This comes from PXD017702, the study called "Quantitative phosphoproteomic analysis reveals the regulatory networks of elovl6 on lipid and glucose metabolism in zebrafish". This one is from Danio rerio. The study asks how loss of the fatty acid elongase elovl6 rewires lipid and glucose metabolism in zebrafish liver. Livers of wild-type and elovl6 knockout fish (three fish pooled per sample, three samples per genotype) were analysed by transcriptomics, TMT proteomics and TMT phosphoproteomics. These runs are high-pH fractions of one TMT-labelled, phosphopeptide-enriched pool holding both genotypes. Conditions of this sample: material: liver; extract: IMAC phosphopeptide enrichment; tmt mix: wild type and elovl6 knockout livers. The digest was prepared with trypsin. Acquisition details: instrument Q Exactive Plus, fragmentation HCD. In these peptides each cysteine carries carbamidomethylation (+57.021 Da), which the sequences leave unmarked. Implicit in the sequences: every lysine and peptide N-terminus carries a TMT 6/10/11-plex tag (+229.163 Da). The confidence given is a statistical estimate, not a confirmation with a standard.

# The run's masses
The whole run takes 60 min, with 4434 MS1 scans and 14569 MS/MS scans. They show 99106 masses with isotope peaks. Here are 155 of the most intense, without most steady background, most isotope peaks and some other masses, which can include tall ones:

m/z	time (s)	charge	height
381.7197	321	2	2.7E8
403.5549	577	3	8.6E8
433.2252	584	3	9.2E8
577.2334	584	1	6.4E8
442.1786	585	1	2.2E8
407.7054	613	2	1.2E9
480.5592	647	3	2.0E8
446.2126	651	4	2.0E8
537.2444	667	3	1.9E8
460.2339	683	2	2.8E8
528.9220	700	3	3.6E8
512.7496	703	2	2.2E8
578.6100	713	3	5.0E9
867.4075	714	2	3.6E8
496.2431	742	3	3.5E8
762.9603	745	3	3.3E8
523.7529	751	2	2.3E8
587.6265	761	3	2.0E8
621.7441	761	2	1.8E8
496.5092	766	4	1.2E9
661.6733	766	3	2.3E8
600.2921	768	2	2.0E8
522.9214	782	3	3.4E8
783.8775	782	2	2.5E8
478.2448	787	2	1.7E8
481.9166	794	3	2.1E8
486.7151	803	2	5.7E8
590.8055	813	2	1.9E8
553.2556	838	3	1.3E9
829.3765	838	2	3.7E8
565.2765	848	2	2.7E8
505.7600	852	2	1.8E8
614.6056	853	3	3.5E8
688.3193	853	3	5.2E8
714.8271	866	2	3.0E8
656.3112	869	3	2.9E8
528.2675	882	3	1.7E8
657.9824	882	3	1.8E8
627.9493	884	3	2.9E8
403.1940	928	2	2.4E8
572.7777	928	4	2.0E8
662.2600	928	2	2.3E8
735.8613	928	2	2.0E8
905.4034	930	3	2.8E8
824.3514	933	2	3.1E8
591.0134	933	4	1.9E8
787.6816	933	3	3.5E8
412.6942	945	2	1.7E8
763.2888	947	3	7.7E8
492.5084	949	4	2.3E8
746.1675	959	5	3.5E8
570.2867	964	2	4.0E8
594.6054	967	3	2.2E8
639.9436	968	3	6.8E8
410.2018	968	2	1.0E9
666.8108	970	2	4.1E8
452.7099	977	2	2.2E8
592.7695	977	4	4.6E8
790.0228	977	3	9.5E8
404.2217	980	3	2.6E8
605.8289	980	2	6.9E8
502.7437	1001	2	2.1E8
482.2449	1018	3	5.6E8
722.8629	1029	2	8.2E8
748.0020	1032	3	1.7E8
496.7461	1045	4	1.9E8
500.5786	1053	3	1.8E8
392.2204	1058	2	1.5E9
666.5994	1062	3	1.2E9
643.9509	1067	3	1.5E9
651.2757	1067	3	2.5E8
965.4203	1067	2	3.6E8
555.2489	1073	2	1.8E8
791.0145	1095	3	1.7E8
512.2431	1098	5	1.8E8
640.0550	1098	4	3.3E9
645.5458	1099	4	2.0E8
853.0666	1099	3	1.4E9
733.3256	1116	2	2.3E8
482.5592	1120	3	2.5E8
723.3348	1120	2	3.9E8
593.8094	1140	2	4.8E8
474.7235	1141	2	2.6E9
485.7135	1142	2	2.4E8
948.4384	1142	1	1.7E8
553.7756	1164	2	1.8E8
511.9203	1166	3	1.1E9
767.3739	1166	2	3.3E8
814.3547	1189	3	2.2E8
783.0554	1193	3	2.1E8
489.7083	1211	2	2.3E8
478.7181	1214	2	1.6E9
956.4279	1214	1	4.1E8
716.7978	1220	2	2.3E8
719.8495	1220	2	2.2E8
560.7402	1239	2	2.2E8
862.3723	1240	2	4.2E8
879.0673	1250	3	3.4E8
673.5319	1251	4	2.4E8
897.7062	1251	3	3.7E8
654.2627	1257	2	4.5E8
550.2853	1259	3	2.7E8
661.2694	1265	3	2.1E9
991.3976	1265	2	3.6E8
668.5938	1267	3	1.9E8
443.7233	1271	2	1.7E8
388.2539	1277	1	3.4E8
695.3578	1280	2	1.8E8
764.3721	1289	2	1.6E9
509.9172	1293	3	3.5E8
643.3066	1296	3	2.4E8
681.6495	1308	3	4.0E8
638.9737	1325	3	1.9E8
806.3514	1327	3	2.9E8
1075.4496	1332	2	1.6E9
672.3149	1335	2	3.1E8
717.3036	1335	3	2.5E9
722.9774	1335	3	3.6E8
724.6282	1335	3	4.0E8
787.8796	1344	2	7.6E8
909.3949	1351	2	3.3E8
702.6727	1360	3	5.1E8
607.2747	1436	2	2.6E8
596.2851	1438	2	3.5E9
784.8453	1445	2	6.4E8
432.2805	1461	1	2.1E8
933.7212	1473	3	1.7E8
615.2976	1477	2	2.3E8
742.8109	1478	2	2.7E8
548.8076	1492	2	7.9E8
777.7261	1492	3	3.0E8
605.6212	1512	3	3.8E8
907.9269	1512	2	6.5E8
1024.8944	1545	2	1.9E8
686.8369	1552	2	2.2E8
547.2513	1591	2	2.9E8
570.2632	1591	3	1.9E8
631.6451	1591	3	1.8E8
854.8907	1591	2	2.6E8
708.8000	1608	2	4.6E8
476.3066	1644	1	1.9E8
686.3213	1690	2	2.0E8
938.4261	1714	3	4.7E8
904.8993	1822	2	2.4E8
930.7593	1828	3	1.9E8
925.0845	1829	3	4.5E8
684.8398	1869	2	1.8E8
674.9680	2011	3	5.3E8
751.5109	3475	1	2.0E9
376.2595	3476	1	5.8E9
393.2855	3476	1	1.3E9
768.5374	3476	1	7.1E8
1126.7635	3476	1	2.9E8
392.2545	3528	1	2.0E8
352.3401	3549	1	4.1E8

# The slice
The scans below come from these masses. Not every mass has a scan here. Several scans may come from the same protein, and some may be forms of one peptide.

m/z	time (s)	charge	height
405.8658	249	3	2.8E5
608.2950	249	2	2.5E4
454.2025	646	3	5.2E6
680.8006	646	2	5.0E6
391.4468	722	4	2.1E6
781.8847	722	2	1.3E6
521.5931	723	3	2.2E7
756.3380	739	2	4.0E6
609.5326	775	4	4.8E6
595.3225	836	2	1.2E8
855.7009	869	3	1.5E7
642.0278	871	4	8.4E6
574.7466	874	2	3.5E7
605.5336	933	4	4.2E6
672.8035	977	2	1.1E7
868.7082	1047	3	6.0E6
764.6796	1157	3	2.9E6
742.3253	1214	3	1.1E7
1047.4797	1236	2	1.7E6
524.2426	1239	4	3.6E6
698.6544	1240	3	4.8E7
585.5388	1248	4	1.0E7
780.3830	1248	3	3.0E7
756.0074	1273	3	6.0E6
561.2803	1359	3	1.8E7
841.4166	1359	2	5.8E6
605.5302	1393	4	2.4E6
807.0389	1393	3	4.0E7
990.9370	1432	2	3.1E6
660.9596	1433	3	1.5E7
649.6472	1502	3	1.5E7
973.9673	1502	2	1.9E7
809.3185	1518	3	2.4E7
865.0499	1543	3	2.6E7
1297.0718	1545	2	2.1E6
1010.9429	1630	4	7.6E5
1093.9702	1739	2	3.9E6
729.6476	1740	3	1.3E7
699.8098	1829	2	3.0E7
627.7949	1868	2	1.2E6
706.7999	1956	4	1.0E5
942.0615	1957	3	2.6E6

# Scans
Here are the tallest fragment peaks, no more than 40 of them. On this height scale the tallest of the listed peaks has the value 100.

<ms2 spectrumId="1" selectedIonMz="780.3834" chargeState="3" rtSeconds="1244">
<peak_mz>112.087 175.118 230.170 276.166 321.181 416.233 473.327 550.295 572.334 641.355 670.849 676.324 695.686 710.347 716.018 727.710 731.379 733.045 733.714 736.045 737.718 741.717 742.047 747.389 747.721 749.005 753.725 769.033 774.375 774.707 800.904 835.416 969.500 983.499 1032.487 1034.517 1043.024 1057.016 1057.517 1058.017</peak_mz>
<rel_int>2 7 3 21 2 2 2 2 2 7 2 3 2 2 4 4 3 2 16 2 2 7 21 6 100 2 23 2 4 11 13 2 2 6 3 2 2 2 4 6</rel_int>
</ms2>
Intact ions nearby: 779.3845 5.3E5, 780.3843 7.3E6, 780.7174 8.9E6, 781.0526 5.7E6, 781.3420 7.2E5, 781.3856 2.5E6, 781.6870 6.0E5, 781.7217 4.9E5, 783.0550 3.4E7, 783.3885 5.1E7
Peptide candidates: {"GERS[Phospho]PYGPSPLGRPSSETR": "90%"}
Ion assignments:
ion	m/z
immonium R-NH3	112.087
y1	175.118
cleaved tag	230.170
y2	276.166
b4-H3PO4++	321.181
b2	416.233
y10++	550.295
b3	572.334
b4-H3PO4	641.355
y13++	670.849
y6	676.324
p-H3PO4+++	747.721
p-H2O+++	774.375
p-NH3+++	774.707
y15++	800.904
y16-H3PO4++	835.416
b17-H3PO4++	983.499
b17++	1032.487

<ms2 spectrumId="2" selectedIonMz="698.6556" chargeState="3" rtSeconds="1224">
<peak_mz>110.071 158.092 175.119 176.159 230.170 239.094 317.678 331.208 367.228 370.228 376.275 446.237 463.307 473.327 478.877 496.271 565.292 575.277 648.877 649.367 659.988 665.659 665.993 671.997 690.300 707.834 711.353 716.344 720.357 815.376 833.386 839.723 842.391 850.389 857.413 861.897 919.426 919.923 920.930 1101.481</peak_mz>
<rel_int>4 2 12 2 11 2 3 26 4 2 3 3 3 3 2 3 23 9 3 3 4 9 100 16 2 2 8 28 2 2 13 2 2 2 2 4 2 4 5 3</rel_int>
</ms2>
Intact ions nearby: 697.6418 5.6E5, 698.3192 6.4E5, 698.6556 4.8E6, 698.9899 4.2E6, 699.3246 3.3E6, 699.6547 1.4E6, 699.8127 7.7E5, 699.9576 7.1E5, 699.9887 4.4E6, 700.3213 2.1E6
Peptide candidates: {"HES[Phospho]PPREYVDEDGVR": "99%"}
Ion assignments:
ion	m/z
immonium H	110.071
y1-NH3	158.092
y1	175.119
cleaved tag	230.170
y3	331.208
b1	367.228
y4	446.237
b2	496.271
b3-H3PO4	565.292
y5	575.277
p-H3PO4+++	665.993
y6	690.300
y12-NH3++	707.834
b10-H3PO4++	711.353
y12++	716.344
y14-H3PO4++	815.376
b12-H3PO4++	833.386
b13-H3PO4++	861.897

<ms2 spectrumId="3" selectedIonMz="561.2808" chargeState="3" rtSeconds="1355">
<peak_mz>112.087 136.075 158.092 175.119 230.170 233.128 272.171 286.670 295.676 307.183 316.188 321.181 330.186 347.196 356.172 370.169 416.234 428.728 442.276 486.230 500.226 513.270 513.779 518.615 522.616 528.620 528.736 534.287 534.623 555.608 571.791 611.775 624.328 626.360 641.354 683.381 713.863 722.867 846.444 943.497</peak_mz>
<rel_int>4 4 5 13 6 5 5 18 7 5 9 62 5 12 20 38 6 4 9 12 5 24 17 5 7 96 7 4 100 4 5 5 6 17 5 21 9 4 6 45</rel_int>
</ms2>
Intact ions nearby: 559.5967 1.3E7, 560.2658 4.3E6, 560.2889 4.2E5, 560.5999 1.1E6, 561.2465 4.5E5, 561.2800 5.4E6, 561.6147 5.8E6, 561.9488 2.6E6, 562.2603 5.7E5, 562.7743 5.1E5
Peptide candidates: {"GERS[Phospho]PYGPSPLGR": "99%"}
Ion assignments:
ion	m/z
immonium R-NH3	112.087
immonium Y	136.075
y1-NH3	158.092
y1	175.119
cleaved tag	230.170
b3++	286.670
b4-H3PO4++	321.181
b4++	370.169
b2	416.234
y4	442.276
b6++	500.226
p-H3PO4+++	528.620
b7++	528.736
p-NH3+++	555.608
b9-H3PO4++	571.791
b9-H2O++	611.775
y6	626.360
b4-H3PO4	641.354
y7	683.381
y8	846.444
y9	943.497

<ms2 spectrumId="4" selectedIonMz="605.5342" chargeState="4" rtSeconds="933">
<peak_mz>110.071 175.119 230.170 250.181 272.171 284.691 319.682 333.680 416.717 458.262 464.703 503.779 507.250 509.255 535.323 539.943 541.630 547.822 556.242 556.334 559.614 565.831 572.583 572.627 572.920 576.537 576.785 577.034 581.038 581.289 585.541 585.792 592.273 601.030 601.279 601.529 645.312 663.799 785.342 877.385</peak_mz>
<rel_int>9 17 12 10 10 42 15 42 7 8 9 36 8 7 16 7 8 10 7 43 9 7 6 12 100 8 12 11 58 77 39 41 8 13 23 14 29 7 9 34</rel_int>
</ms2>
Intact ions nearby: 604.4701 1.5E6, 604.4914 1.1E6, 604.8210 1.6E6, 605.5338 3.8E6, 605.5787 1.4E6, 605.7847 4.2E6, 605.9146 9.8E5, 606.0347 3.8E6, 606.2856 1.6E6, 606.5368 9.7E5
Peptide candidates: {"LRS[Phospho]PSNESAHRDDGPQGMR": "90%"}
Ion assignments:
ion	m/z
immonium H	110.071
y1	175.119
cleaved tag	230.170
b2++	250.181
b3-H3PO4++	284.691
b3++	333.680
b5-H2O++	416.717
p-H3PO4++++	581.038
p-H3PO4++++ isotope	581.289
b13+++	592.273
p-H2O++++	601.030
p-NH3++++	601.279
p-NH3++++ isotope	601.529
y6	645.312
y12++	663.799
y14++	785.342
y16++	877.385

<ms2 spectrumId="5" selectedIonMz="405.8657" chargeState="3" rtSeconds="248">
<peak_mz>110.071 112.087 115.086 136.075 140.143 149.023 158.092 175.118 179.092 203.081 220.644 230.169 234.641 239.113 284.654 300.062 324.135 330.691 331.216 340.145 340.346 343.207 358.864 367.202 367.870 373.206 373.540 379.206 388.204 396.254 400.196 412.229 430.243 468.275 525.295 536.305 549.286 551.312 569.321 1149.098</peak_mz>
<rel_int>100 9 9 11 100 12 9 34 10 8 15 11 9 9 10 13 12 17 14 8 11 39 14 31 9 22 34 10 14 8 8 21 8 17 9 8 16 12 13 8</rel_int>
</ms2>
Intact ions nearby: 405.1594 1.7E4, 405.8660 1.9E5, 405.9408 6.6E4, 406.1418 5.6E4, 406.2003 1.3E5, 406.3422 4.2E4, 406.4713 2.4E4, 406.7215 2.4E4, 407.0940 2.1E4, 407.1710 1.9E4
Peptide candidates: {"THTHS[Phospho]PAR": "90%"}
Ion assignments:
ion	m/z
immonium H	110.071
immonium R-NH3	112.087
y1-NH3	158.092
y1	175.118
cleaved tag	230.169
b2++	234.641
int. HT	239.113
y5++	324.135
b1	331.216
y3	343.207
p-H3PO4+++	373.206
b5-H3PO4++	388.204
y4-H3PO4	412.229
b2	468.275
y5-H3PO4	549.286
b3-H2O	551.312
b3	569.321

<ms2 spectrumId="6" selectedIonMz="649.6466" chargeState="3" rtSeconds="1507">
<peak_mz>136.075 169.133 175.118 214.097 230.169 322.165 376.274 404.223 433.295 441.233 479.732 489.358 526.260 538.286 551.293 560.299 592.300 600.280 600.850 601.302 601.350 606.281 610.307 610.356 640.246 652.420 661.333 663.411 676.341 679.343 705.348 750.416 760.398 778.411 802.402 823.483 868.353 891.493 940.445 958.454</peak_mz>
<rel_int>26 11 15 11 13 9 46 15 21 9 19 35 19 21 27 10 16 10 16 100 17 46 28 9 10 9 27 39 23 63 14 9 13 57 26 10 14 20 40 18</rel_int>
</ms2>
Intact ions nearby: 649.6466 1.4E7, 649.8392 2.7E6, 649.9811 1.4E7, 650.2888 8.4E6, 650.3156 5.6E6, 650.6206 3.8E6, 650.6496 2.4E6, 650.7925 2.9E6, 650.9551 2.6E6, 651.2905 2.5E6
Peptide candidates: {"SSTSSVISS[Phospho]PVSDQTR": "95%", "SSTSSVIS[Phospho]SPVSDQTR": "5%"}
Ion assignments for the leading candidate:
ion	m/z
y1	175.118
cleaved tag	230.169
y3	404.223
y9-H3PO4++	479.732
y5	606.281
b5-H2O	661.333
b5	679.343
y6	705.348
a6	750.416
b6-H2O	760.398
b6	778.411
y7	802.402
b7	891.493
y9-H3PO4	958.454

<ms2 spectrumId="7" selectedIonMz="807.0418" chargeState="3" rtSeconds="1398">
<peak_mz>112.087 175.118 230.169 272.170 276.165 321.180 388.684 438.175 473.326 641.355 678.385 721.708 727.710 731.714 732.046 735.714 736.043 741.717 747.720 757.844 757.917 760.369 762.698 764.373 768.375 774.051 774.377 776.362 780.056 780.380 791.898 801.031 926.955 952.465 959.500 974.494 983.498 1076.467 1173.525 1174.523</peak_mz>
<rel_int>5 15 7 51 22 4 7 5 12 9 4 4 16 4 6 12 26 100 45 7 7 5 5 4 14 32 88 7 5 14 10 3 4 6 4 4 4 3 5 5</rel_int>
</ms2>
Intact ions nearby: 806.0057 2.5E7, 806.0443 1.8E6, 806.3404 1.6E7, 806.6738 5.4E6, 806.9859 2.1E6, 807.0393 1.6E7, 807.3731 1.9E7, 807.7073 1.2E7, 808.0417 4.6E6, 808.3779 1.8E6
Peptide candidates: {"GERS[Phospho]PYGPS[Phospho]PLGRPSSETR": "25%", "GERS[Phospho]PYGPSPLGRPS[Phospho]SETR": "15%", "GERS[Phospho]PYGPSPLGRPSS[Phospho]ETR": "15%"}
Ion assignments for the leading candidate:
ion	m/z
immonium R-NH3	112.087
y1	175.118
cleaved tag	230.169
y2	276.165
b4-H3PO4++	321.180
b4-H3PO4	641.355
p-H3PO4+++	774.377
y15-H3PO4++	791.898
p-H2O+++	801.031

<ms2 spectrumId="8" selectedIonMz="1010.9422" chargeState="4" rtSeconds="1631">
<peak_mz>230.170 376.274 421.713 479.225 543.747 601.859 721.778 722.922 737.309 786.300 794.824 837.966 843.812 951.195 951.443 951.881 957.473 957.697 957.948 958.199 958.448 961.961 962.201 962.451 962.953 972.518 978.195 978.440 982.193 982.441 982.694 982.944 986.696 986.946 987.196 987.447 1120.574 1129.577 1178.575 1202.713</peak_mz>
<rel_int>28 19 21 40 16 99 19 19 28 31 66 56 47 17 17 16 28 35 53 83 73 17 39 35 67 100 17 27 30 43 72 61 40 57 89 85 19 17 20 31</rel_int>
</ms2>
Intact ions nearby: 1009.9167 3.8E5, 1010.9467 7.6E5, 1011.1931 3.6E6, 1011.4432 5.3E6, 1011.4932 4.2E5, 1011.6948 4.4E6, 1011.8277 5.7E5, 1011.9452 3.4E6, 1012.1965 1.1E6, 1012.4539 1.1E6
Peptide candidates: {"EREES[Phospho]DEEEENGSTS[Phospho]PGDTELEPNKEEK": "70%", "EREES[Phospho]DEEEENGS[Phospho]TSPGDTELEPNKEEK": "15%", "EREES[Phospho]DEEEENGST[Phospho]SPGDTELEPNKEEK": "5%"}
Ion assignments for the leading candidate:
ion	m/z
cleaved tag	230.170
y1	376.274
b5-H3PO4++	421.713
b6-H3PO4++	479.225
b7-H3PO4++	543.747
y6++	601.859
b9++	721.778
y8++	722.922
b10-H3PO4++	737.309
b10++	786.300
y10++	837.966
y13++	972.518
y17-H3PO4++	1129.577
y17++	1178.575
y6	1202.713

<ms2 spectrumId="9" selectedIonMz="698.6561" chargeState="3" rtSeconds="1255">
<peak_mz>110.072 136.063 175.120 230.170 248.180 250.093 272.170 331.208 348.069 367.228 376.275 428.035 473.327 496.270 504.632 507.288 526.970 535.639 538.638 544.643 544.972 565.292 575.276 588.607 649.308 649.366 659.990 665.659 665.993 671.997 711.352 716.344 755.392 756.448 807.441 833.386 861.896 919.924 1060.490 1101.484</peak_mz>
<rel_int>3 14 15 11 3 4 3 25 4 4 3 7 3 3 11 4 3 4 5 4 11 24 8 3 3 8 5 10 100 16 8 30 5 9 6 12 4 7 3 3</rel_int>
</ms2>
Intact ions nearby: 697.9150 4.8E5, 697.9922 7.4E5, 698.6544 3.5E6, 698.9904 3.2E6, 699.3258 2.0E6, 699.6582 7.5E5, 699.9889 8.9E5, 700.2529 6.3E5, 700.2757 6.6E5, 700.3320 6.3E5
Same precursor as scan 2. Shared peaks include scan 2's b1, b2, y1, y3, y5 and y12++.
Peptide candidates: {"HES[Phospho]PPREYVDEDGVR": "99%"}
Ion assignments:
ion	m/z
immonium H	110.072
y1	175.120
cleaved tag	230.170
y3	331.208
b1	367.228
b2	496.270
b3-H3PO4	565.292
y5	575.276
p-H3PO4+++	665.993
b10-H3PO4++	711.352
y12++	716.344
b12-H3PO4++	833.386
b13-H3PO4++	861.896

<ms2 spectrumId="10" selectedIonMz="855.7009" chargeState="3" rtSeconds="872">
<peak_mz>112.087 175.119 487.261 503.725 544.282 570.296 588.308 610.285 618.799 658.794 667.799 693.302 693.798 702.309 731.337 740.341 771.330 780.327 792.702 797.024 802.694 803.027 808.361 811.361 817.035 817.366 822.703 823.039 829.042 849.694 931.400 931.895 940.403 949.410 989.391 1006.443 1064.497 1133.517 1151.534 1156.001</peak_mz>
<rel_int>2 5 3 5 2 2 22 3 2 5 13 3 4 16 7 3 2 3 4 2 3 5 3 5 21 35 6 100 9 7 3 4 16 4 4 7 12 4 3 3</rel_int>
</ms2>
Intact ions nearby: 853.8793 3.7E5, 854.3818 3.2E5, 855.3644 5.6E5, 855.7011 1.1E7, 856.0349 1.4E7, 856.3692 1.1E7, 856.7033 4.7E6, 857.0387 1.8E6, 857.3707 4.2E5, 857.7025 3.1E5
Peptide candidates: {"CSEREDGRDS[Phospho]PTYDTPSQR": "90%"}
Ion assignments:
ion	m/z
immonium R-NH3	112.087
y1	175.119
y4	487.261
b6++	503.725
y5-H2O	570.296
y5	588.308
b8++	610.285
b9-H2O++	658.794
b9++	667.799
b10-H3PO4++	702.309
y13-H3PO4++	731.337
y13++	780.327
p-H3PO4+++	823.039
p-H2O+++	849.694
b14-H3PO4++	940.403
b14++	989.391
b6	1006.443
y9	1064.497
y10-H3PO4	1133.517

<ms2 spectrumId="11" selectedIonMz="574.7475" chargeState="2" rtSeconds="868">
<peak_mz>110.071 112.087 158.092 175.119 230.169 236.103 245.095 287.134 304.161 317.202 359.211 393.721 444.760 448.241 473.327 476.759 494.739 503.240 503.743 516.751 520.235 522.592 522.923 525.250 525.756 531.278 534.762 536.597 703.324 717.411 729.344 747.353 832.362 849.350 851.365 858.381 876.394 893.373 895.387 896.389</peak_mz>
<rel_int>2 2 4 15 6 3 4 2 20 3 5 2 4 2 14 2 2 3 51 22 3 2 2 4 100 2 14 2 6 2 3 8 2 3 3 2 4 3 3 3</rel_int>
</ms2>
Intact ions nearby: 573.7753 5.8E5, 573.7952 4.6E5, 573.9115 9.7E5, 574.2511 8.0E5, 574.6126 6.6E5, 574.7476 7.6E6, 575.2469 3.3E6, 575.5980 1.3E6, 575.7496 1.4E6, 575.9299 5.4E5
Peptide candidates: {"SMT[Phospho]SEER": "85%"}
Ion assignments:
ion	m/z
immonium R-NH3	112.087
y1-NH3	158.092
y1	175.119
cleaved tag	230.169
y2-NH3	287.134
y2	304.161
b1	317.202
b2	448.241
y4	520.235
p-H3PO4++	525.756
b3-H3PO4	531.278
b5-H3PO4	747.353
b6-H3PO4	876.394

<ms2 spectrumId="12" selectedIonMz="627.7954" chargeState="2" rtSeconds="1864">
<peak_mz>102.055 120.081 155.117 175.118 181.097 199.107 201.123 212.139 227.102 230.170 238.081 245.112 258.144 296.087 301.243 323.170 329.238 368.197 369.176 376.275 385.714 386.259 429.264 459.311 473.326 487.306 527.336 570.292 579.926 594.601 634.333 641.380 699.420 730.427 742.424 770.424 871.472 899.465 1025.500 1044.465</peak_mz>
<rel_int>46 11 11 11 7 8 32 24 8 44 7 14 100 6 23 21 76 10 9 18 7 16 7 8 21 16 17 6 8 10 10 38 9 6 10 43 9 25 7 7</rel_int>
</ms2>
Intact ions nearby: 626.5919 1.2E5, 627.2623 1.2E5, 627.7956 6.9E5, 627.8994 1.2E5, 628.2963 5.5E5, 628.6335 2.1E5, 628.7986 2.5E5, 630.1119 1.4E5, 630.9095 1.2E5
Peptide candidates: {"VPTNEEGS[Phospho]L": "99%"}
Ion assignments:
ion	m/z
immonium E	102.055
int. PT-H2O	181.097
int. PT	199.107
y2-H3PO4	201.123
cleaved tag	230.170
y3-H3PO4	258.144
a1	301.243
b1	329.238
b3	527.336
b4	641.380
a5	742.424
b5	770.424
a6	871.472
b6	899.465
b8-H3PO4	1025.500

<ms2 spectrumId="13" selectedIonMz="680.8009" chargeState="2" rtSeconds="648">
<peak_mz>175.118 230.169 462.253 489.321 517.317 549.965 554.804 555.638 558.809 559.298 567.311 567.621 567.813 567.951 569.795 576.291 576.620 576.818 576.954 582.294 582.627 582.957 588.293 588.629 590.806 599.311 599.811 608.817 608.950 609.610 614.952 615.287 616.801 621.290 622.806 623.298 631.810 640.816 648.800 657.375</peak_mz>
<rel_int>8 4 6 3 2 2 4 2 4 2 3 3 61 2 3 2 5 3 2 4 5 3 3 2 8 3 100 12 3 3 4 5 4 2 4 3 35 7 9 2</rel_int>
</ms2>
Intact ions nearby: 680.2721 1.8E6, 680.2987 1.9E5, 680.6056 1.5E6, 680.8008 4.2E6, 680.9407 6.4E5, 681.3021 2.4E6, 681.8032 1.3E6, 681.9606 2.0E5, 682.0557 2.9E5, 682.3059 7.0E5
Peptide candidates: {"STVAS[Phospho]M[Oxidation]M[Oxidation]HR": "80%", "S[Phospho]TVASM[Oxidation]M[Oxidation]HR": "10%"}
Ion assignments for the leading candidate:
ion	m/z
y1	175.118
cleaved tag	230.169
a3	489.321
b3	517.317
p-H3PO4++	631.810
p-CH4SO++	648.800
b5-H3PO4	657.375

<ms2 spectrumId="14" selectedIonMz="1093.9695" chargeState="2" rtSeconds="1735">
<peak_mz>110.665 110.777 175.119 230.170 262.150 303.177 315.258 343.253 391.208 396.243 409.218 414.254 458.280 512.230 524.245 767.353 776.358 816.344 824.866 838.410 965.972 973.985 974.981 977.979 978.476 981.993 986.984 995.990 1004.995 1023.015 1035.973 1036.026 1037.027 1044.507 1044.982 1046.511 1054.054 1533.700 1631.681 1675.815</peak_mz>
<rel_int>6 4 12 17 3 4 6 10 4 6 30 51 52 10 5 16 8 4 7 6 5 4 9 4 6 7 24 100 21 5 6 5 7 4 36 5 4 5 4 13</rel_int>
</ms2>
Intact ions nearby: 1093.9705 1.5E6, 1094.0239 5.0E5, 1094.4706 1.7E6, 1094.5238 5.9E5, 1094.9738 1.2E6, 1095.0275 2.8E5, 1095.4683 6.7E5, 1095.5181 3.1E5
Peptide candidates: {"IN[Deamidated]GT[Phospho]GGS[Phospho]RENSTVDFSR": "90%"}
Ion assignments:
ion	m/z
y1	175.119
cleaved tag	230.170
y2	262.150
a1	315.258
b1	343.253
y3-H2O	391.208
y3	409.218
b2	458.280
y4	524.245
y15-H3PO4++	816.344
p-H3PO4++	1044.982
y15-H3PO4	1631.681

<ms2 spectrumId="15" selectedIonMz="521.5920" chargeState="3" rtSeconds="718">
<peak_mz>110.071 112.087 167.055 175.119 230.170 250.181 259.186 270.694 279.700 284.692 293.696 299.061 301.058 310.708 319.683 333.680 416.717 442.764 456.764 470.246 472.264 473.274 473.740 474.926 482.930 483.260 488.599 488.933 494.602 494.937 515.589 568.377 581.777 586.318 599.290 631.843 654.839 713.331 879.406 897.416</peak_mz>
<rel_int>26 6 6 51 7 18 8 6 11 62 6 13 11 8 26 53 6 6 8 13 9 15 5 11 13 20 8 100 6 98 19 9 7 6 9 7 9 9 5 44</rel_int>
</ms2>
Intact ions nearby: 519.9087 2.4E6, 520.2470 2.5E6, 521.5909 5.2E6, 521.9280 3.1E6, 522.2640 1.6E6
Against scan 4, the neutral mass is about 856.35 Da lighter. Recurring here: that scan's b2++, b3++ and y1.
Peptide candidates: {"LRS[Phospho]PSNESAHR": "99%"}
Ion assignments:
ion	m/z
immonium H	110.071
immonium R-NH3	112.087
y1	175.119
cleaved tag	230.170
b2++	250.181
b3-H3PO4++	284.692
b3++	333.680
b5-H2O++	416.717
y4	470.246
b6-H2O++	473.740
p-H3PO4+++	488.933
p-H2O+++	515.589
b3-H3PO4	568.377
b8-H2O++	581.777
y5	599.290
y6	713.331
y8-H2O	879.406
y8	897.416

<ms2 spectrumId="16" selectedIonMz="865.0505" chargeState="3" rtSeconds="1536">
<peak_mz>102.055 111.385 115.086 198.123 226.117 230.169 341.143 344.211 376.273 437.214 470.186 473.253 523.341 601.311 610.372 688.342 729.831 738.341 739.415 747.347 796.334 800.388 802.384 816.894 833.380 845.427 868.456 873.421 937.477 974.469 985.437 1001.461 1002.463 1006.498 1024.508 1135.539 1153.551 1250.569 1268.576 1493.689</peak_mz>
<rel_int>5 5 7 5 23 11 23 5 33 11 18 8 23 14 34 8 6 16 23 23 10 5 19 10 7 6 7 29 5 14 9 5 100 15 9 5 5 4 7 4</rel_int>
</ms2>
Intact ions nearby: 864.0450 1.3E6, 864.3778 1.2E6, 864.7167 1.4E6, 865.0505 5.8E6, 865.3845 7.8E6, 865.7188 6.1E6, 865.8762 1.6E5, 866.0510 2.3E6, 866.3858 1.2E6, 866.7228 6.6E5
Peptide candidates: {"NEQSNAEPQDESS[Phospho]EESFK": "85%", "NEQSNAEPQDES[Phospho]SEESFK": "15%"}
Ion assignments for the leading candidate:
ion	m/z
immonium E	102.055
int. PQ-CO	198.123
int. PQ	226.117
cleaved tag	230.169
int. PQD	341.143
b1	344.211
y1	376.273
int. EPQD	470.186
b2	473.253
y2	523.341
b3	601.311
y3	610.372
b4	688.342
y4	739.415
y11-H3PO4++	747.347
y11++	796.334
b5	802.384
a6	845.427
y5	868.456
b6	873.421
y6-H3PO4	937.477
a7	974.469
b7-NH3	985.437
b7	1002.463
y7-H3PO4	1024.508
y8-H3PO4	1153.551
y9-H3PO4	1268.576
y11-H3PO4	1493.689

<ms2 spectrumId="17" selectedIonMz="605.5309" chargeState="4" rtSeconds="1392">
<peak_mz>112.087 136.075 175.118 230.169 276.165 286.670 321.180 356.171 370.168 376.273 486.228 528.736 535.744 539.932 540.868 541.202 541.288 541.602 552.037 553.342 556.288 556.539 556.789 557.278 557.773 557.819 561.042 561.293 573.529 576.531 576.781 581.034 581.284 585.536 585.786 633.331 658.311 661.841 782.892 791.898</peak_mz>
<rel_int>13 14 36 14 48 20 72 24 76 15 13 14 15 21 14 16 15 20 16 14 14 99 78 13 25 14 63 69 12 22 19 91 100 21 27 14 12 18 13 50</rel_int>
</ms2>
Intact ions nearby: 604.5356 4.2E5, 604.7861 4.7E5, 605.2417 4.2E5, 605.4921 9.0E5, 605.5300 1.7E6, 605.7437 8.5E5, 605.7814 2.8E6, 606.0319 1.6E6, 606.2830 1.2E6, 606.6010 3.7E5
Peptide candidates: {"GERS[Phospho]PYGPSPLGRPSS[Phospho]ETR": "50%", "GERS[Phospho]PYGPSPLGRPS[Phospho]SETR": "35%"}
Ion assignments for the leading candidate:
ion	m/z
immonium R-NH3	112.087
immonium Y	136.075
y1	175.118
cleaved tag	230.169
y2	276.165
b3++	286.670
b4-H3PO4++	321.180
b4++	370.168
b7++	528.736
y10-H3PO4++	541.288
p-H3PO4++++	581.034
p-H3PO4++++ isotope	581.284
y12-H3PO4++	633.331
y6-H3PO4	658.311
y13-H3PO4++	661.841
y15-H3PO4++	791.898

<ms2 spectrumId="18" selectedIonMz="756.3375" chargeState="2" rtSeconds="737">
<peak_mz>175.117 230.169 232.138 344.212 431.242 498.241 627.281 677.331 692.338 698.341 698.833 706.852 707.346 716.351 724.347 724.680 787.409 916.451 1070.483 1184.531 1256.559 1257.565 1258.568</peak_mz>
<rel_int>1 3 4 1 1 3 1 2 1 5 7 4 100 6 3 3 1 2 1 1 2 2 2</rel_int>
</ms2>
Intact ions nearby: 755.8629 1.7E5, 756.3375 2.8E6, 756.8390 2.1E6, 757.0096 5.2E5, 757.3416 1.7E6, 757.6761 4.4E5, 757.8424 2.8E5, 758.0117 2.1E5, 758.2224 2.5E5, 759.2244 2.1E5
Peptide candidates: {"NSS[Phospho]SISEHEGR": "35%", "NSSS[Phospho]ISEHEGR": "30%", "NSSSIS[Phospho]EHEGR": "30%"}
Ion assignments for the leading candidate:
ion	m/z
y1	175.117
cleaved tag	230.169
y2	232.138
b1	344.212
b2	431.242
y4	498.241
y5	627.281
p-H3PO4++	707.346
b6-H3PO4	787.409
b7-H3PO4	916.451
y10-H3PO4	1070.483

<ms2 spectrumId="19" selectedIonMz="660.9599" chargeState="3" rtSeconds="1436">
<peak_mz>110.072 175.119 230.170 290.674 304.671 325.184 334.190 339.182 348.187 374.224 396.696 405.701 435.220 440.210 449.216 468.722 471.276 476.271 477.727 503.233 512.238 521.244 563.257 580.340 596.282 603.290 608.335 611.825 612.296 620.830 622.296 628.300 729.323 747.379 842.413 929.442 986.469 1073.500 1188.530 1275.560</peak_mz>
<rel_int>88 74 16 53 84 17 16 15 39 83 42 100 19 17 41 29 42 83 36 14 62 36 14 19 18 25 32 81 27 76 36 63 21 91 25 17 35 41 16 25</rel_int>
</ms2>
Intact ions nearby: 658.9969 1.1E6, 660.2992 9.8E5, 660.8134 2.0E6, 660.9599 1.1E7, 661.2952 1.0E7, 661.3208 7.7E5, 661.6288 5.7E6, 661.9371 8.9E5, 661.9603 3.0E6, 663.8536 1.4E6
Peptide candidates: {"SGPHSDSGSLS[Phospho]PSWDR": "95%"}
Ion assignments:
ion	m/z
immonium H	110.072
y1	175.119
cleaved tag	230.170
b4++	304.671
b5-H2O++	339.182
b5++	348.187
b2	374.224
b6-H2O++	396.696
b6++	405.701
b7-H2O++	440.210
b7++	449.216
b8-H2O++	468.722
b3	471.276
b8++	477.727
b9-H2O++	512.238
b9++	521.244
y4	563.257
a4	580.340
b4	608.335
b11-H3PO4++	612.296
p-H3PO4+++	628.300
y7-H3PO4	842.413
y8-H3PO4	929.442
y9-H3PO4	986.469
y10-H3PO4	1073.500
y11-H3PO4	1188.530
y12-H3PO4	1275.560

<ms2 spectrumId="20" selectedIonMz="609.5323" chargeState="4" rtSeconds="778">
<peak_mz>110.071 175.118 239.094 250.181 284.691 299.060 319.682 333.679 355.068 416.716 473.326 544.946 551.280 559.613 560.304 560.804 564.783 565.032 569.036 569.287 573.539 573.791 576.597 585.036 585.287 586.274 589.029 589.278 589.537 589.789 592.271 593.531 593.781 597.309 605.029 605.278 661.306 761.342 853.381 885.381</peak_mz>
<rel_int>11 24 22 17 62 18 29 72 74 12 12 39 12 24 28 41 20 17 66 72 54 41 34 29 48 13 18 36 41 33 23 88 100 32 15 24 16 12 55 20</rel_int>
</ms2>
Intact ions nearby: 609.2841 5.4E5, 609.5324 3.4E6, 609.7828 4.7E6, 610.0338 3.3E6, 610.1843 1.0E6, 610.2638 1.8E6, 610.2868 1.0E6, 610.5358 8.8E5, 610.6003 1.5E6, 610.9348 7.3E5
Against scan 4, this peptide measures about 15.99 Da heavier. Shared peaks include that scan's b2++, b3++, b13+++ and y1. Moved by the same mass, divided by the ion's charge: that scan's y6 to 661.306, y16++ to 885.381.
Peptide candidates: {"LRS[Phospho]PSNESAHRDDGPQGM[Oxidation]R": "60%"}
Ion assignments:
ion	m/z
immonium H	110.071
y1	175.118
b2++	250.181
b3-H3PO4++	284.691
b3++	333.679
b5-H2O++	416.716
p-H3PO4++++	585.036
p-H3PO4++++ isotope	585.287
b13+++	592.271
p-CH4SO++++	593.531
p-CH4SO++++ isotope	593.781
y6-CH4SO	597.309
p-H2O++++	605.029
p-NH3++++	605.278
y6	661.306
y16-CH4SO++	853.381
y16++	885.381

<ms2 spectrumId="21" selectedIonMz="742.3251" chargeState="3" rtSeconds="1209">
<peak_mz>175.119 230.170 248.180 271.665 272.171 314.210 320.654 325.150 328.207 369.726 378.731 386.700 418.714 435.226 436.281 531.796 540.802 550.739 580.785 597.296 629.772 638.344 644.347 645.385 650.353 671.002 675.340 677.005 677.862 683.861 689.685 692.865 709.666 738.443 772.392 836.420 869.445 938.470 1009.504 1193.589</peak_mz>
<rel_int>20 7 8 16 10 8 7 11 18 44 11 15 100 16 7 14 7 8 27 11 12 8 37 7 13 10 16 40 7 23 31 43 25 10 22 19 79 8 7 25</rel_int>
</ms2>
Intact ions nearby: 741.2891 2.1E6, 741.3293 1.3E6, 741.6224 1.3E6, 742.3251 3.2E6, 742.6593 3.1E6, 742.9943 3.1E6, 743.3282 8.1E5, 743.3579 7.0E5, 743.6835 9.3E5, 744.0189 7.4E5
Peptide candidates: {"RSS[Phospho]IT[Phospho]PSAS[Phospho]PPPTQSSR": "50%", "RS[Phospho]SIT[Phospho]PSAS[Phospho]PPPTQSSR": "35%", "RSS[Phospho]IT[Phospho]PS[Phospho]ASPPPTQSSR": "10%", "RS[Phospho]SIT[Phospho]PS[Phospho]ASPPPTQSSR": "5%"}
Ion assignments for the leading candidate:
ion	m/z
y1	175.119
cleaved tag	230.170
b3-H3PO4++	271.665
b3++	320.654
b4-H3PO4++	328.207
y7++	386.700
b5-H3PO4++	418.714
y8++	435.226
b7-H2O++	550.739
y12-H3PO4++	597.296
b9-H3PO4++	629.772
y6	675.340
p-H3PO4+++	709.666
y7	772.392
b5-H3PO4	836.420
y8	869.445
y9-H3PO4	938.470
y10-H3PO4	1009.504
y12-H3PO4	1193.589

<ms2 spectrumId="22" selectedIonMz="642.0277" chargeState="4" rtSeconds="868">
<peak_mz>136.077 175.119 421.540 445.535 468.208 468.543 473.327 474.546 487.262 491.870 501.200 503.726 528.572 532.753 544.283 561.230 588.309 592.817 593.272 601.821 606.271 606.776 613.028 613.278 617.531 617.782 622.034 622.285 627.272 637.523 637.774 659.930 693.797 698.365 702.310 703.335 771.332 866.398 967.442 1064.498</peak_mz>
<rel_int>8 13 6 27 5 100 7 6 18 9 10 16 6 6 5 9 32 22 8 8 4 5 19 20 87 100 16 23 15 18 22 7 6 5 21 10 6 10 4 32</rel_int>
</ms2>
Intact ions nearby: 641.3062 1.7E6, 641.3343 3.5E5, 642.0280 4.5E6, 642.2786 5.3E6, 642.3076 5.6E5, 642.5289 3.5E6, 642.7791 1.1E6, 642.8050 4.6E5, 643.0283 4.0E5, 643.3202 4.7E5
Same neutral mass as scan 10, at another charge and at about the same time. Recurring here: that scan's b6++, y1, y4, y5 and y9.
Peptide candidates: {"CSEREDGRDS[Phospho]PTYDTPSQR": "99%"}
Ion assignments:
ion	m/z
immonium Y	136.077
y1	175.119
b9+++	445.535
y4	487.262
b10+++	501.200
b6++	503.726
y9++	532.753
y5	588.309
b3	606.271
p-H3PO4++++	617.531
p-H3PO4++++ isotope	617.782
p-H2O++++	637.523
p-NH3++++	637.774
b14+++	659.930
b10-H3PO4++	702.310
y6	703.335
y7	866.398
y8	967.442
y9	1064.498

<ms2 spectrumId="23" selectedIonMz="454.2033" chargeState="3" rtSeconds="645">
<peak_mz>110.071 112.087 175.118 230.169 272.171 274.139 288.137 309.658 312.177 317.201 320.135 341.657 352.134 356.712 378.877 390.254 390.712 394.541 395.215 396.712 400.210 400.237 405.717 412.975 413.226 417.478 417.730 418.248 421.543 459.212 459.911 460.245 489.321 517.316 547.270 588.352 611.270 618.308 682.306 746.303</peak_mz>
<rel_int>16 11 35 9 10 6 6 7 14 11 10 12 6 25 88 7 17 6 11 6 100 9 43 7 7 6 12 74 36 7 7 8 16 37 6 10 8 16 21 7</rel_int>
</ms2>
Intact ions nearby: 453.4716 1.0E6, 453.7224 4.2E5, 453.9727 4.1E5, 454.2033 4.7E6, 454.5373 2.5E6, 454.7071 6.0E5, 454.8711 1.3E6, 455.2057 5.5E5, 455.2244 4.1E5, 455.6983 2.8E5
Peptide candidates: {"STVAS[Phospho]M[Oxidation]M[Oxidation]HR": "99%"}
Ion assignments:
ion	m/z
immonium H	110.071
immonium R-NH3	112.087
y1	175.118
cleaved tag	230.169
y2	312.177
b1	317.201
a2	390.254
y3-CH4SO	395.215
b2-H2O	400.237
b2	418.248
p-H3PO4+++	421.543
y3	459.212
a3	489.321
b3	517.316
b4	588.352
y6-H3PO4	746.303

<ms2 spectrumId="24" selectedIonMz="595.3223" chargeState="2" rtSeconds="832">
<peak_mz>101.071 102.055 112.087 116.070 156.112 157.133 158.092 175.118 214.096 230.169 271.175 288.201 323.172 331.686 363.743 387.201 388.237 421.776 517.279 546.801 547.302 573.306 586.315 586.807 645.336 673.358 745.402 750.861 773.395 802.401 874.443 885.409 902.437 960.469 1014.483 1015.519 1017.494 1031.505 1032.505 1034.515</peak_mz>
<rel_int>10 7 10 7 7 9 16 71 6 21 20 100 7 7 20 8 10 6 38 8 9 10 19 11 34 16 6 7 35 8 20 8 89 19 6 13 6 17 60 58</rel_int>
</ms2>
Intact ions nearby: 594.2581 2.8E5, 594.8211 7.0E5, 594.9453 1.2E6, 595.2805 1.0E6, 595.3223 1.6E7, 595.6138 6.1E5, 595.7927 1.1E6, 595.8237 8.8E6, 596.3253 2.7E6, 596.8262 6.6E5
Peptide candidates: {"GTEQQELR": "99%"}
Ion assignments:
ion	m/z
immonium Q	101.071
immonium E	102.055
immonium R-NH3	112.087
y1-NH3	158.092
y1	175.118
cleaved tag	230.169
y2-NH3	271.175
y2	288.201
b2	388.237
b3	517.279
p-H2O++	586.315
p-NH3++	586.807
b4	645.336
y5	673.358
a5	745.402
b5	773.395
y6	802.401
a6	874.443
b6-NH3	885.409
b6	902.437
b7	1015.519

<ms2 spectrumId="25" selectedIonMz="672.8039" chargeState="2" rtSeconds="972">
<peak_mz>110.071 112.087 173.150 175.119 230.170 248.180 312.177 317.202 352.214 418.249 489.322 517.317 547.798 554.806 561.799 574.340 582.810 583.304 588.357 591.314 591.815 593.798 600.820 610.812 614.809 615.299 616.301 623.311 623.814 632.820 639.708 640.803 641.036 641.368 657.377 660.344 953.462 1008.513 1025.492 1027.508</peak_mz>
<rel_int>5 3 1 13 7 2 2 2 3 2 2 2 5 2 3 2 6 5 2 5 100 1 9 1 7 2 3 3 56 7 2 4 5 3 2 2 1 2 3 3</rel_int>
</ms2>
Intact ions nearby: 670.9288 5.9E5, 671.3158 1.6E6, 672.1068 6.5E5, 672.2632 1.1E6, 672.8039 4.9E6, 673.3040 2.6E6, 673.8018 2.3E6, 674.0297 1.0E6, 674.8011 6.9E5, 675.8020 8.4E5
Compared with scan 23, the neutral mass is about 15.99 Da lighter. Shared peaks include scan 23's b1, b2, b3, b4, y1 and y2.
Peptide candidates: {"STVAS[Phospho]M[Oxidation]MHR": "60%", "STVAS[Phospho]MM[Oxidation]HR": "40%"}
Ion assignments for the leading candidate:
ion	m/z
immonium H	110.071
immonium R-NH3	112.087
y1	175.119
cleaved tag	230.170
y2	312.177
b1	317.202
b2	418.249
a3	489.322
b3	517.317
b4	588.357
p-H3PO4++	623.814
p-CH4SO++	640.803
b5-H3PO4	657.377

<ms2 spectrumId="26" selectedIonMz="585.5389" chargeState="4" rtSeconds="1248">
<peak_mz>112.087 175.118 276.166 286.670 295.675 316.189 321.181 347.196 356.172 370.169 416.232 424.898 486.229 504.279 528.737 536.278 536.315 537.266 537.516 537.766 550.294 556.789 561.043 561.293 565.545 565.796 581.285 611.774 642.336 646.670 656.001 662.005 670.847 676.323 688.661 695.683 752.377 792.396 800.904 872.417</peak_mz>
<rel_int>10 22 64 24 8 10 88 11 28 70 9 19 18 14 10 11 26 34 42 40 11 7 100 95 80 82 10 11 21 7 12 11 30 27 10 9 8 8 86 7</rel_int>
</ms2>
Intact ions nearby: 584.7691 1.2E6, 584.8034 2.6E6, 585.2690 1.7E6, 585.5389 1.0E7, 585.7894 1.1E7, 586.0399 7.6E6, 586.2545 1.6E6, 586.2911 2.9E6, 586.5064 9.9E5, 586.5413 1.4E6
The same neutral mass as scan 1, in a different charge state and at about the same time. The peaks in common include that scan's b2, y1, y2, y6, y10++, y13++ and y15++.
Peptide candidates: {"GERS[Phospho]PYGPSPLGRPSSETR": "99%"}
Ion assignments:
ion	m/z
immonium R-NH3	112.087
y1	175.118
y2	276.166
b3++	286.670
b4-H3PO4++	321.181
b4++	370.169
b2	416.232
b7++	528.737
y10++	550.294
p-H3PO4++++	561.043
p-H3PO4++++ isotope	561.293
p-NH3++++	581.285
b9-H2O++	611.774
y12++	642.336
y13++	670.847
y6	676.323
b17+++	688.661
y14++	752.377
y15-NH3++	792.396
y15++	800.904
y8-NH3	872.417

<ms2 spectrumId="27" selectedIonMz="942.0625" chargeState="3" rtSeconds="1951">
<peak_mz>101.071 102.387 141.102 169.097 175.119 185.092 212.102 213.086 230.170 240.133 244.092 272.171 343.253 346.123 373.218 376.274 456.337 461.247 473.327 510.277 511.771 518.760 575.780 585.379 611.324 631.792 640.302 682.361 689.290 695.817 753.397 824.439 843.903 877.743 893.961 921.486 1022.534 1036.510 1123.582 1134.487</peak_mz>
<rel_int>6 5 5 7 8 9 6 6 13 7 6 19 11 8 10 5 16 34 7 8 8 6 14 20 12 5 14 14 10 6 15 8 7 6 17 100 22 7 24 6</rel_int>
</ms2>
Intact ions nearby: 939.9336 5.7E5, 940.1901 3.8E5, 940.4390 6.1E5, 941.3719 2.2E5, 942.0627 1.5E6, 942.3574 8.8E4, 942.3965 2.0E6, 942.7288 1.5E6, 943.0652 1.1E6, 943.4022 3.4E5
Peptide candidates: {"IIES[Phospho]S[Phospho]DS[Phospho]ENEQTTPAAATHTPR": "85%"}
Ion assignments:
ion	m/z
immonium Q	101.071
int. PA-CO	141.102
int. PA	169.097
y1	175.119
cleaved tag	230.170
int. PAA	240.133
int. EN	244.092
y2	272.171
b1	343.253
y3	373.218
b2	456.337
y9++	461.247
y4	510.277
y10++	511.771
b3	585.379
y5	611.324
y6	682.361
y7	753.397
y8	824.439
y9	921.486
y10	1022.534
y11	1123.582

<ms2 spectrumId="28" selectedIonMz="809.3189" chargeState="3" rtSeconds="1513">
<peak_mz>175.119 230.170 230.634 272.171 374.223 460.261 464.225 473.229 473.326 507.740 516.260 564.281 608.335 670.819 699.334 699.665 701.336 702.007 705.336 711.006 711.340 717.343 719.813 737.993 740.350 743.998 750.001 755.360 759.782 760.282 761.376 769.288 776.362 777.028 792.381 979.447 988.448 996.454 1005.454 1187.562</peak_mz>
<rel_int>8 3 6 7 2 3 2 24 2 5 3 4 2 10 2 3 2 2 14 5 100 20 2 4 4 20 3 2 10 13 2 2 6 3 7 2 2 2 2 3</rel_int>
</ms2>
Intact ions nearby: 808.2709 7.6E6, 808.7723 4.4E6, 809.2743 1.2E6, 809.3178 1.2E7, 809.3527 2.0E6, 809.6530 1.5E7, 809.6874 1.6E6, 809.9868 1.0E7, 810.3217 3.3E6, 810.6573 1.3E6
Peptide candidates: {"SGPHS[Phospho]DS[Phospho]GSLS[Phospho]PSWDRER": "35%", "SGPHS[Phospho]DSGS[Phospho]LS[Phospho]PSWDRER": "30%", "SGPHSDS[Phospho]GS[Phospho]LS[Phospho]PSWDRER": "15%"}
Ion assignments for the leading candidate:
ion	m/z
y1	175.119
cleaved tag	230.170
y3++	230.634
b2	374.223
y3	460.261
y7-H2O++	464.225
y7++	473.229
y8-H3PO4++	507.740
y9-H3PO4++	564.281
b4	608.335
y12-H3PO4++	719.813
y12-NH3++	760.282
b6-H3PO4	792.381

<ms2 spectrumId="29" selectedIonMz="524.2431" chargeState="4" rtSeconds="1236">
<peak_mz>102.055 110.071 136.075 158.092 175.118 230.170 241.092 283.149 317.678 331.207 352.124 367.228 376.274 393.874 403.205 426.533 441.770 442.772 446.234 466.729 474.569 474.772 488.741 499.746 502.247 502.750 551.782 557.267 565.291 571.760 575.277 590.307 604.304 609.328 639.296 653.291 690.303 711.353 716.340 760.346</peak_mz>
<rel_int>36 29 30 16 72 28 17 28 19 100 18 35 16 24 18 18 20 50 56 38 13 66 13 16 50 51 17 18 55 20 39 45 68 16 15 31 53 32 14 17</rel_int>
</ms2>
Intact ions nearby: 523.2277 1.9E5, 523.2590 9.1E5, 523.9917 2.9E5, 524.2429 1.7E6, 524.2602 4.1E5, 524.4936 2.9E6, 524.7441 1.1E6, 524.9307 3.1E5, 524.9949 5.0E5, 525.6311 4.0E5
Same neutral mass as scan 2, in a different charge state and at about the same time. The peaks in common include scan 2's b1, y1, y3, y4, y5, y6 and y12++.
Peptide candidates: {"HES[Phospho]PPREYVDEDGVR": "99%"}
Ion assignments:
ion	m/z
immonium E	102.055
immonium H	110.071
immonium Y	136.075
y1-NH3	158.092
y1	175.118
cleaved tag	230.170
b3-H3PO4++	283.149
y3	331.207
b1	367.228
y4	446.234
p-H3PO4++++	499.746
y5-H2O	557.267
b3-H3PO4	565.291
b7++	571.760
y5	575.277
b8-H3PO4++	604.304
b8++	653.291
y6	690.303
b10-H3PO4++	711.353
y12++	716.340
b10++	760.346

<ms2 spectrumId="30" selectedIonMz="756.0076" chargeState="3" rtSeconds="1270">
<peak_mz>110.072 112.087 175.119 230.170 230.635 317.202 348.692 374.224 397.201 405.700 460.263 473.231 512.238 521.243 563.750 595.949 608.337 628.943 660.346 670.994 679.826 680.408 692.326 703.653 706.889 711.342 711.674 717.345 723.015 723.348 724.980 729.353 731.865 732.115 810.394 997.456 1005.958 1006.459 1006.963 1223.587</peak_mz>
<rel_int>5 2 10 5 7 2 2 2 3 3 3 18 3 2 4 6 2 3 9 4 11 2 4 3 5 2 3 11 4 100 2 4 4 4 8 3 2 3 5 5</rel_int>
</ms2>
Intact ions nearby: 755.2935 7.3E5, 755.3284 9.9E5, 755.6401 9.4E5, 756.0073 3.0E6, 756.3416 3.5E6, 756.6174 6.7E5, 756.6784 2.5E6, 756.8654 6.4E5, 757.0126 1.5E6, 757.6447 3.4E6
Compared with scan 19, the neutral mass is about 285.14 Da heavier. Shared peaks include that scan's b2, b4, b6++, b9++ and y1.
Peptide candidates: {"SGPHSDSGSLS[Phospho]PSWDRER": "70%", "SGPHSDSGS[Phospho]LSPSWDRER": "10%", "SGPHSDS[Phospho]GSLSPSWDRER": "10%"}
Ion assignments for the leading candidate:
ion	m/z
immonium H	110.072
immonium R-NH3	112.087
y1	175.119
cleaved tag	230.170
y3++	230.635
b1	317.202
b2	374.224
b6++	405.700
y3	460.263
y7++	473.231
b9-H2O++	512.238
b9++	521.243
b4	608.337
y12-H3PO4++	679.826
p-H3PO4+++	723.348
b6	810.394
b17-H3PO4++	997.456
b11-H3PO4	1223.587

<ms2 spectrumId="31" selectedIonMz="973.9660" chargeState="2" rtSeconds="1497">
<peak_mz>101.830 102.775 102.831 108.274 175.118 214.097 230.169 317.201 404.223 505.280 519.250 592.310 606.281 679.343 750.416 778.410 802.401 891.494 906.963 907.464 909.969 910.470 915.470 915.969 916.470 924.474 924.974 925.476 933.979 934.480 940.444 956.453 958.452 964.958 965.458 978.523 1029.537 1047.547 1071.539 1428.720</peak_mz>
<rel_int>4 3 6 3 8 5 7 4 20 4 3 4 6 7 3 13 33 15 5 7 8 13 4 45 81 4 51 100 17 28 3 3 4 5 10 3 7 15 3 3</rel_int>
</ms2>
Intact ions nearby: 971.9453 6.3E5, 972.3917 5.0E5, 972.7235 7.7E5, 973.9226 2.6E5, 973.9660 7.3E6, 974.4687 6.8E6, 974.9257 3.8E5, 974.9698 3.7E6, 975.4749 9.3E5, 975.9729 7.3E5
The same neutral mass as scan 6, in a different charge state and at about the same time. Recurring here: that scan's b5, b6, b7, y1, y3, y5 and y7.
Peptide candidates: {"SSTSSVISS[Phospho]PVSDQTR": "99%"}
Ion assignments:
ion	m/z
y1	175.118
cleaved tag	230.169
b1	317.201
y3	404.223
b3	505.280
y4	519.250
b4	592.310
y5	606.281
b5	679.343
a6	750.416
b6	778.410
y7	802.401
b7	891.494
p-H3PO4++	924.974
p-H3PO4++ isotope	925.476
y9-H3PO4	958.452
p-H2O++	964.958
p-H2O++ isotope	965.458
b8	978.523
b9-H3PO4	1047.547
y10-H3PO4	1071.539

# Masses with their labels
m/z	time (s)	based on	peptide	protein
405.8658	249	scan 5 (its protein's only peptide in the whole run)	THTHS[Phospho]PAR	arhgap40 (rests on one peptide)
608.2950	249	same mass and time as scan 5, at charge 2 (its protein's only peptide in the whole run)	THTHS[Phospho]PAR	arhgap40 (rests on one peptide)
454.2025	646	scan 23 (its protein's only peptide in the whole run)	STVAS[Phospho]M[Oxidation]M[Oxidation]HR	camk2d1 (or a close relative) (rests on one peptide)
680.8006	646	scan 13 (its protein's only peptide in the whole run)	STVAS[Phospho]M[Oxidation]M[Oxidation]HR (site uncertain)	camk2d1 (or a close relative) (rests on one peptide)
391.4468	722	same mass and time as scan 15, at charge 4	LRS[Phospho]PSNESAHR	zc3h13
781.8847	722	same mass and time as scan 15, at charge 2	LRS[Phospho]PSNESAHR	zc3h13
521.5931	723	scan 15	LRS[Phospho]PSNESAHR	zc3h13
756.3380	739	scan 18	NSS[Phospho]SISEHEGR (site uncertain)	mia2
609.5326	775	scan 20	LRS[Phospho]PSNESAHRDDGPQGM[Oxidation]R (uncertain)	zc3h13, if the peptide is right
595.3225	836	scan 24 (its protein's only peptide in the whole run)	GTEQQELR	si:dkey-240h12.4 (rests on one peptide)
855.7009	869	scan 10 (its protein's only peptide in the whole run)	CSEREDGRDS[Phospho]PTYDTPSQR	slc4a7 (rests on one peptide)
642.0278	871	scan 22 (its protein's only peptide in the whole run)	CSEREDGRDS[Phospho]PTYDTPSQR	slc4a7 (rests on one peptide)
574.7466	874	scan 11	SMT[Phospho]SEER	zc3h13
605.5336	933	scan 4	LRS[Phospho]PSNESAHRDDGPQGMR	zc3h13
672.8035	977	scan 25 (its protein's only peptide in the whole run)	STVAS[Phospho]M[Oxidation]MHR (site uncertain)	camk2d1 (or a close relative) (rests on one peptide)
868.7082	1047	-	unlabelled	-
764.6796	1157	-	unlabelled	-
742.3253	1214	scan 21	RSS[Phospho]IT[Phospho]PSAS[Phospho]PPPTQSSR (site uncertain)	zc3h13
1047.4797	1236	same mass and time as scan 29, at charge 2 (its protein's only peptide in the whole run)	HES[Phospho]PPREYVDEDGVR	sap130a (rests on one peptide)
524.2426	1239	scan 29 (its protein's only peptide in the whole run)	HES[Phospho]PPREYVDEDGVR	sap130a (rests on one peptide)
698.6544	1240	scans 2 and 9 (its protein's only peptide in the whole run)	HES[Phospho]PPREYVDEDGVR	sap130a (rests on one peptide)
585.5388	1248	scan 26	GERS[Phospho]PYGPSPLGRPSSETR	mia2
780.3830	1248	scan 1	GERS[Phospho]PYGPSPLGRPSSETR	mia2
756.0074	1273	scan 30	SGPHSDSGSLS[Phospho]PSWDRER (site uncertain)	mia2
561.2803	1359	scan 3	GERS[Phospho]PYGPSPLGR	mia2
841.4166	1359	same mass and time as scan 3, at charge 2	GERS[Phospho]PYGPSPLGR	mia2
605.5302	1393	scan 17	GERS[Phospho]PYGPSPLGRPSS[Phospho]ETR (site uncertain)	mia2
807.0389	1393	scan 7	GERS[Phospho]PYGPS[Phospho]PLGRPSSETR (only a guess)	mia2, if the peptide is right
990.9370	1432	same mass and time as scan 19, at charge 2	SGPHSDSGSLS[Phospho]PSWDR	mia2
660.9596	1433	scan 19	SGPHSDSGSLS[Phospho]PSWDR	mia2
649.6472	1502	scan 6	SSTSSVISS[Phospho]PVSDQTR (site uncertain)	zc3h13
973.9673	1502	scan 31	SSTSSVISS[Phospho]PVSDQTR	zc3h13
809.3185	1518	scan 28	SGPHS[Phospho]DS[Phospho]GSLS[Phospho]PSWDRER (only a guess)	mia2, if the peptide is right
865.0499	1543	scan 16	NEQSNAEPQDESS[Phospho]EESFK (site uncertain)	mia2
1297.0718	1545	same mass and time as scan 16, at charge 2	NEQSNAEPQDESS[Phospho]EESFK (site uncertain)	mia2
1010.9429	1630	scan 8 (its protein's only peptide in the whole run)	EREES[Phospho]DEEEENGSTS[Phospho]PGDTELEPNKEEK (site uncertain)	rcor1 (rests on one peptide)
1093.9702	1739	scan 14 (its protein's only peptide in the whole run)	IN[Deamidated]GT[Phospho]GGS[Phospho]RENSTVDFSR	slc4a7 (rests on one peptide)
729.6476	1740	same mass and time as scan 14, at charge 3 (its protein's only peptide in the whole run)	IN[Deamidated]GT[Phospho]GGS[Phospho]RENSTVDFSR	slc4a7 (rests on one peptide)
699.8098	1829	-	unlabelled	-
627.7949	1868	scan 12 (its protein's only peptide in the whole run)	VPTNEEGS[Phospho]L	rca2.1 (rests on one peptide)
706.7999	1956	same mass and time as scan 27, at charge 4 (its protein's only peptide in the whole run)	IIES[Phospho]S[Phospho]DS[Phospho]ENEQTTPAAATHTPR	terfa (rests on one peptide)
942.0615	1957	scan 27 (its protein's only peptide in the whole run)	IIES[Phospho]S[Phospho]DS[Phospho]ENEQTTPAAATHTPR	terfa (rests on one peptide)

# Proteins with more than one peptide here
- Scans 1, 3, 16, 17, 18, 19, 26 and 30: 6 peptides of CTAGE family member 5 precursor (mia2, A0AB13AB75). These scans cover residues 199-216, 2364-2382, 2424-2441 and 2495-2505 of its 2628 residues. Scans 7 and 28 may belong here too.
- Scans 4, 6, 11, 15, 21 and 31: 5 peptides of Zinc finger CCCH domain-containing protein 13 isoform X1 (zc3h13, A0AC58J6R4). These scans cover residues 254-269, 355-361, 434-450 and 1268-1286 of its 1760 residues. Scan 20 may belong here too.
- Scans 10, 14 and 22: 2 peptides of Anion exchange protein (slc4a7, A0A8M9PN97). These scans cover residues 84-102 and 413-429 of its 1285 residues.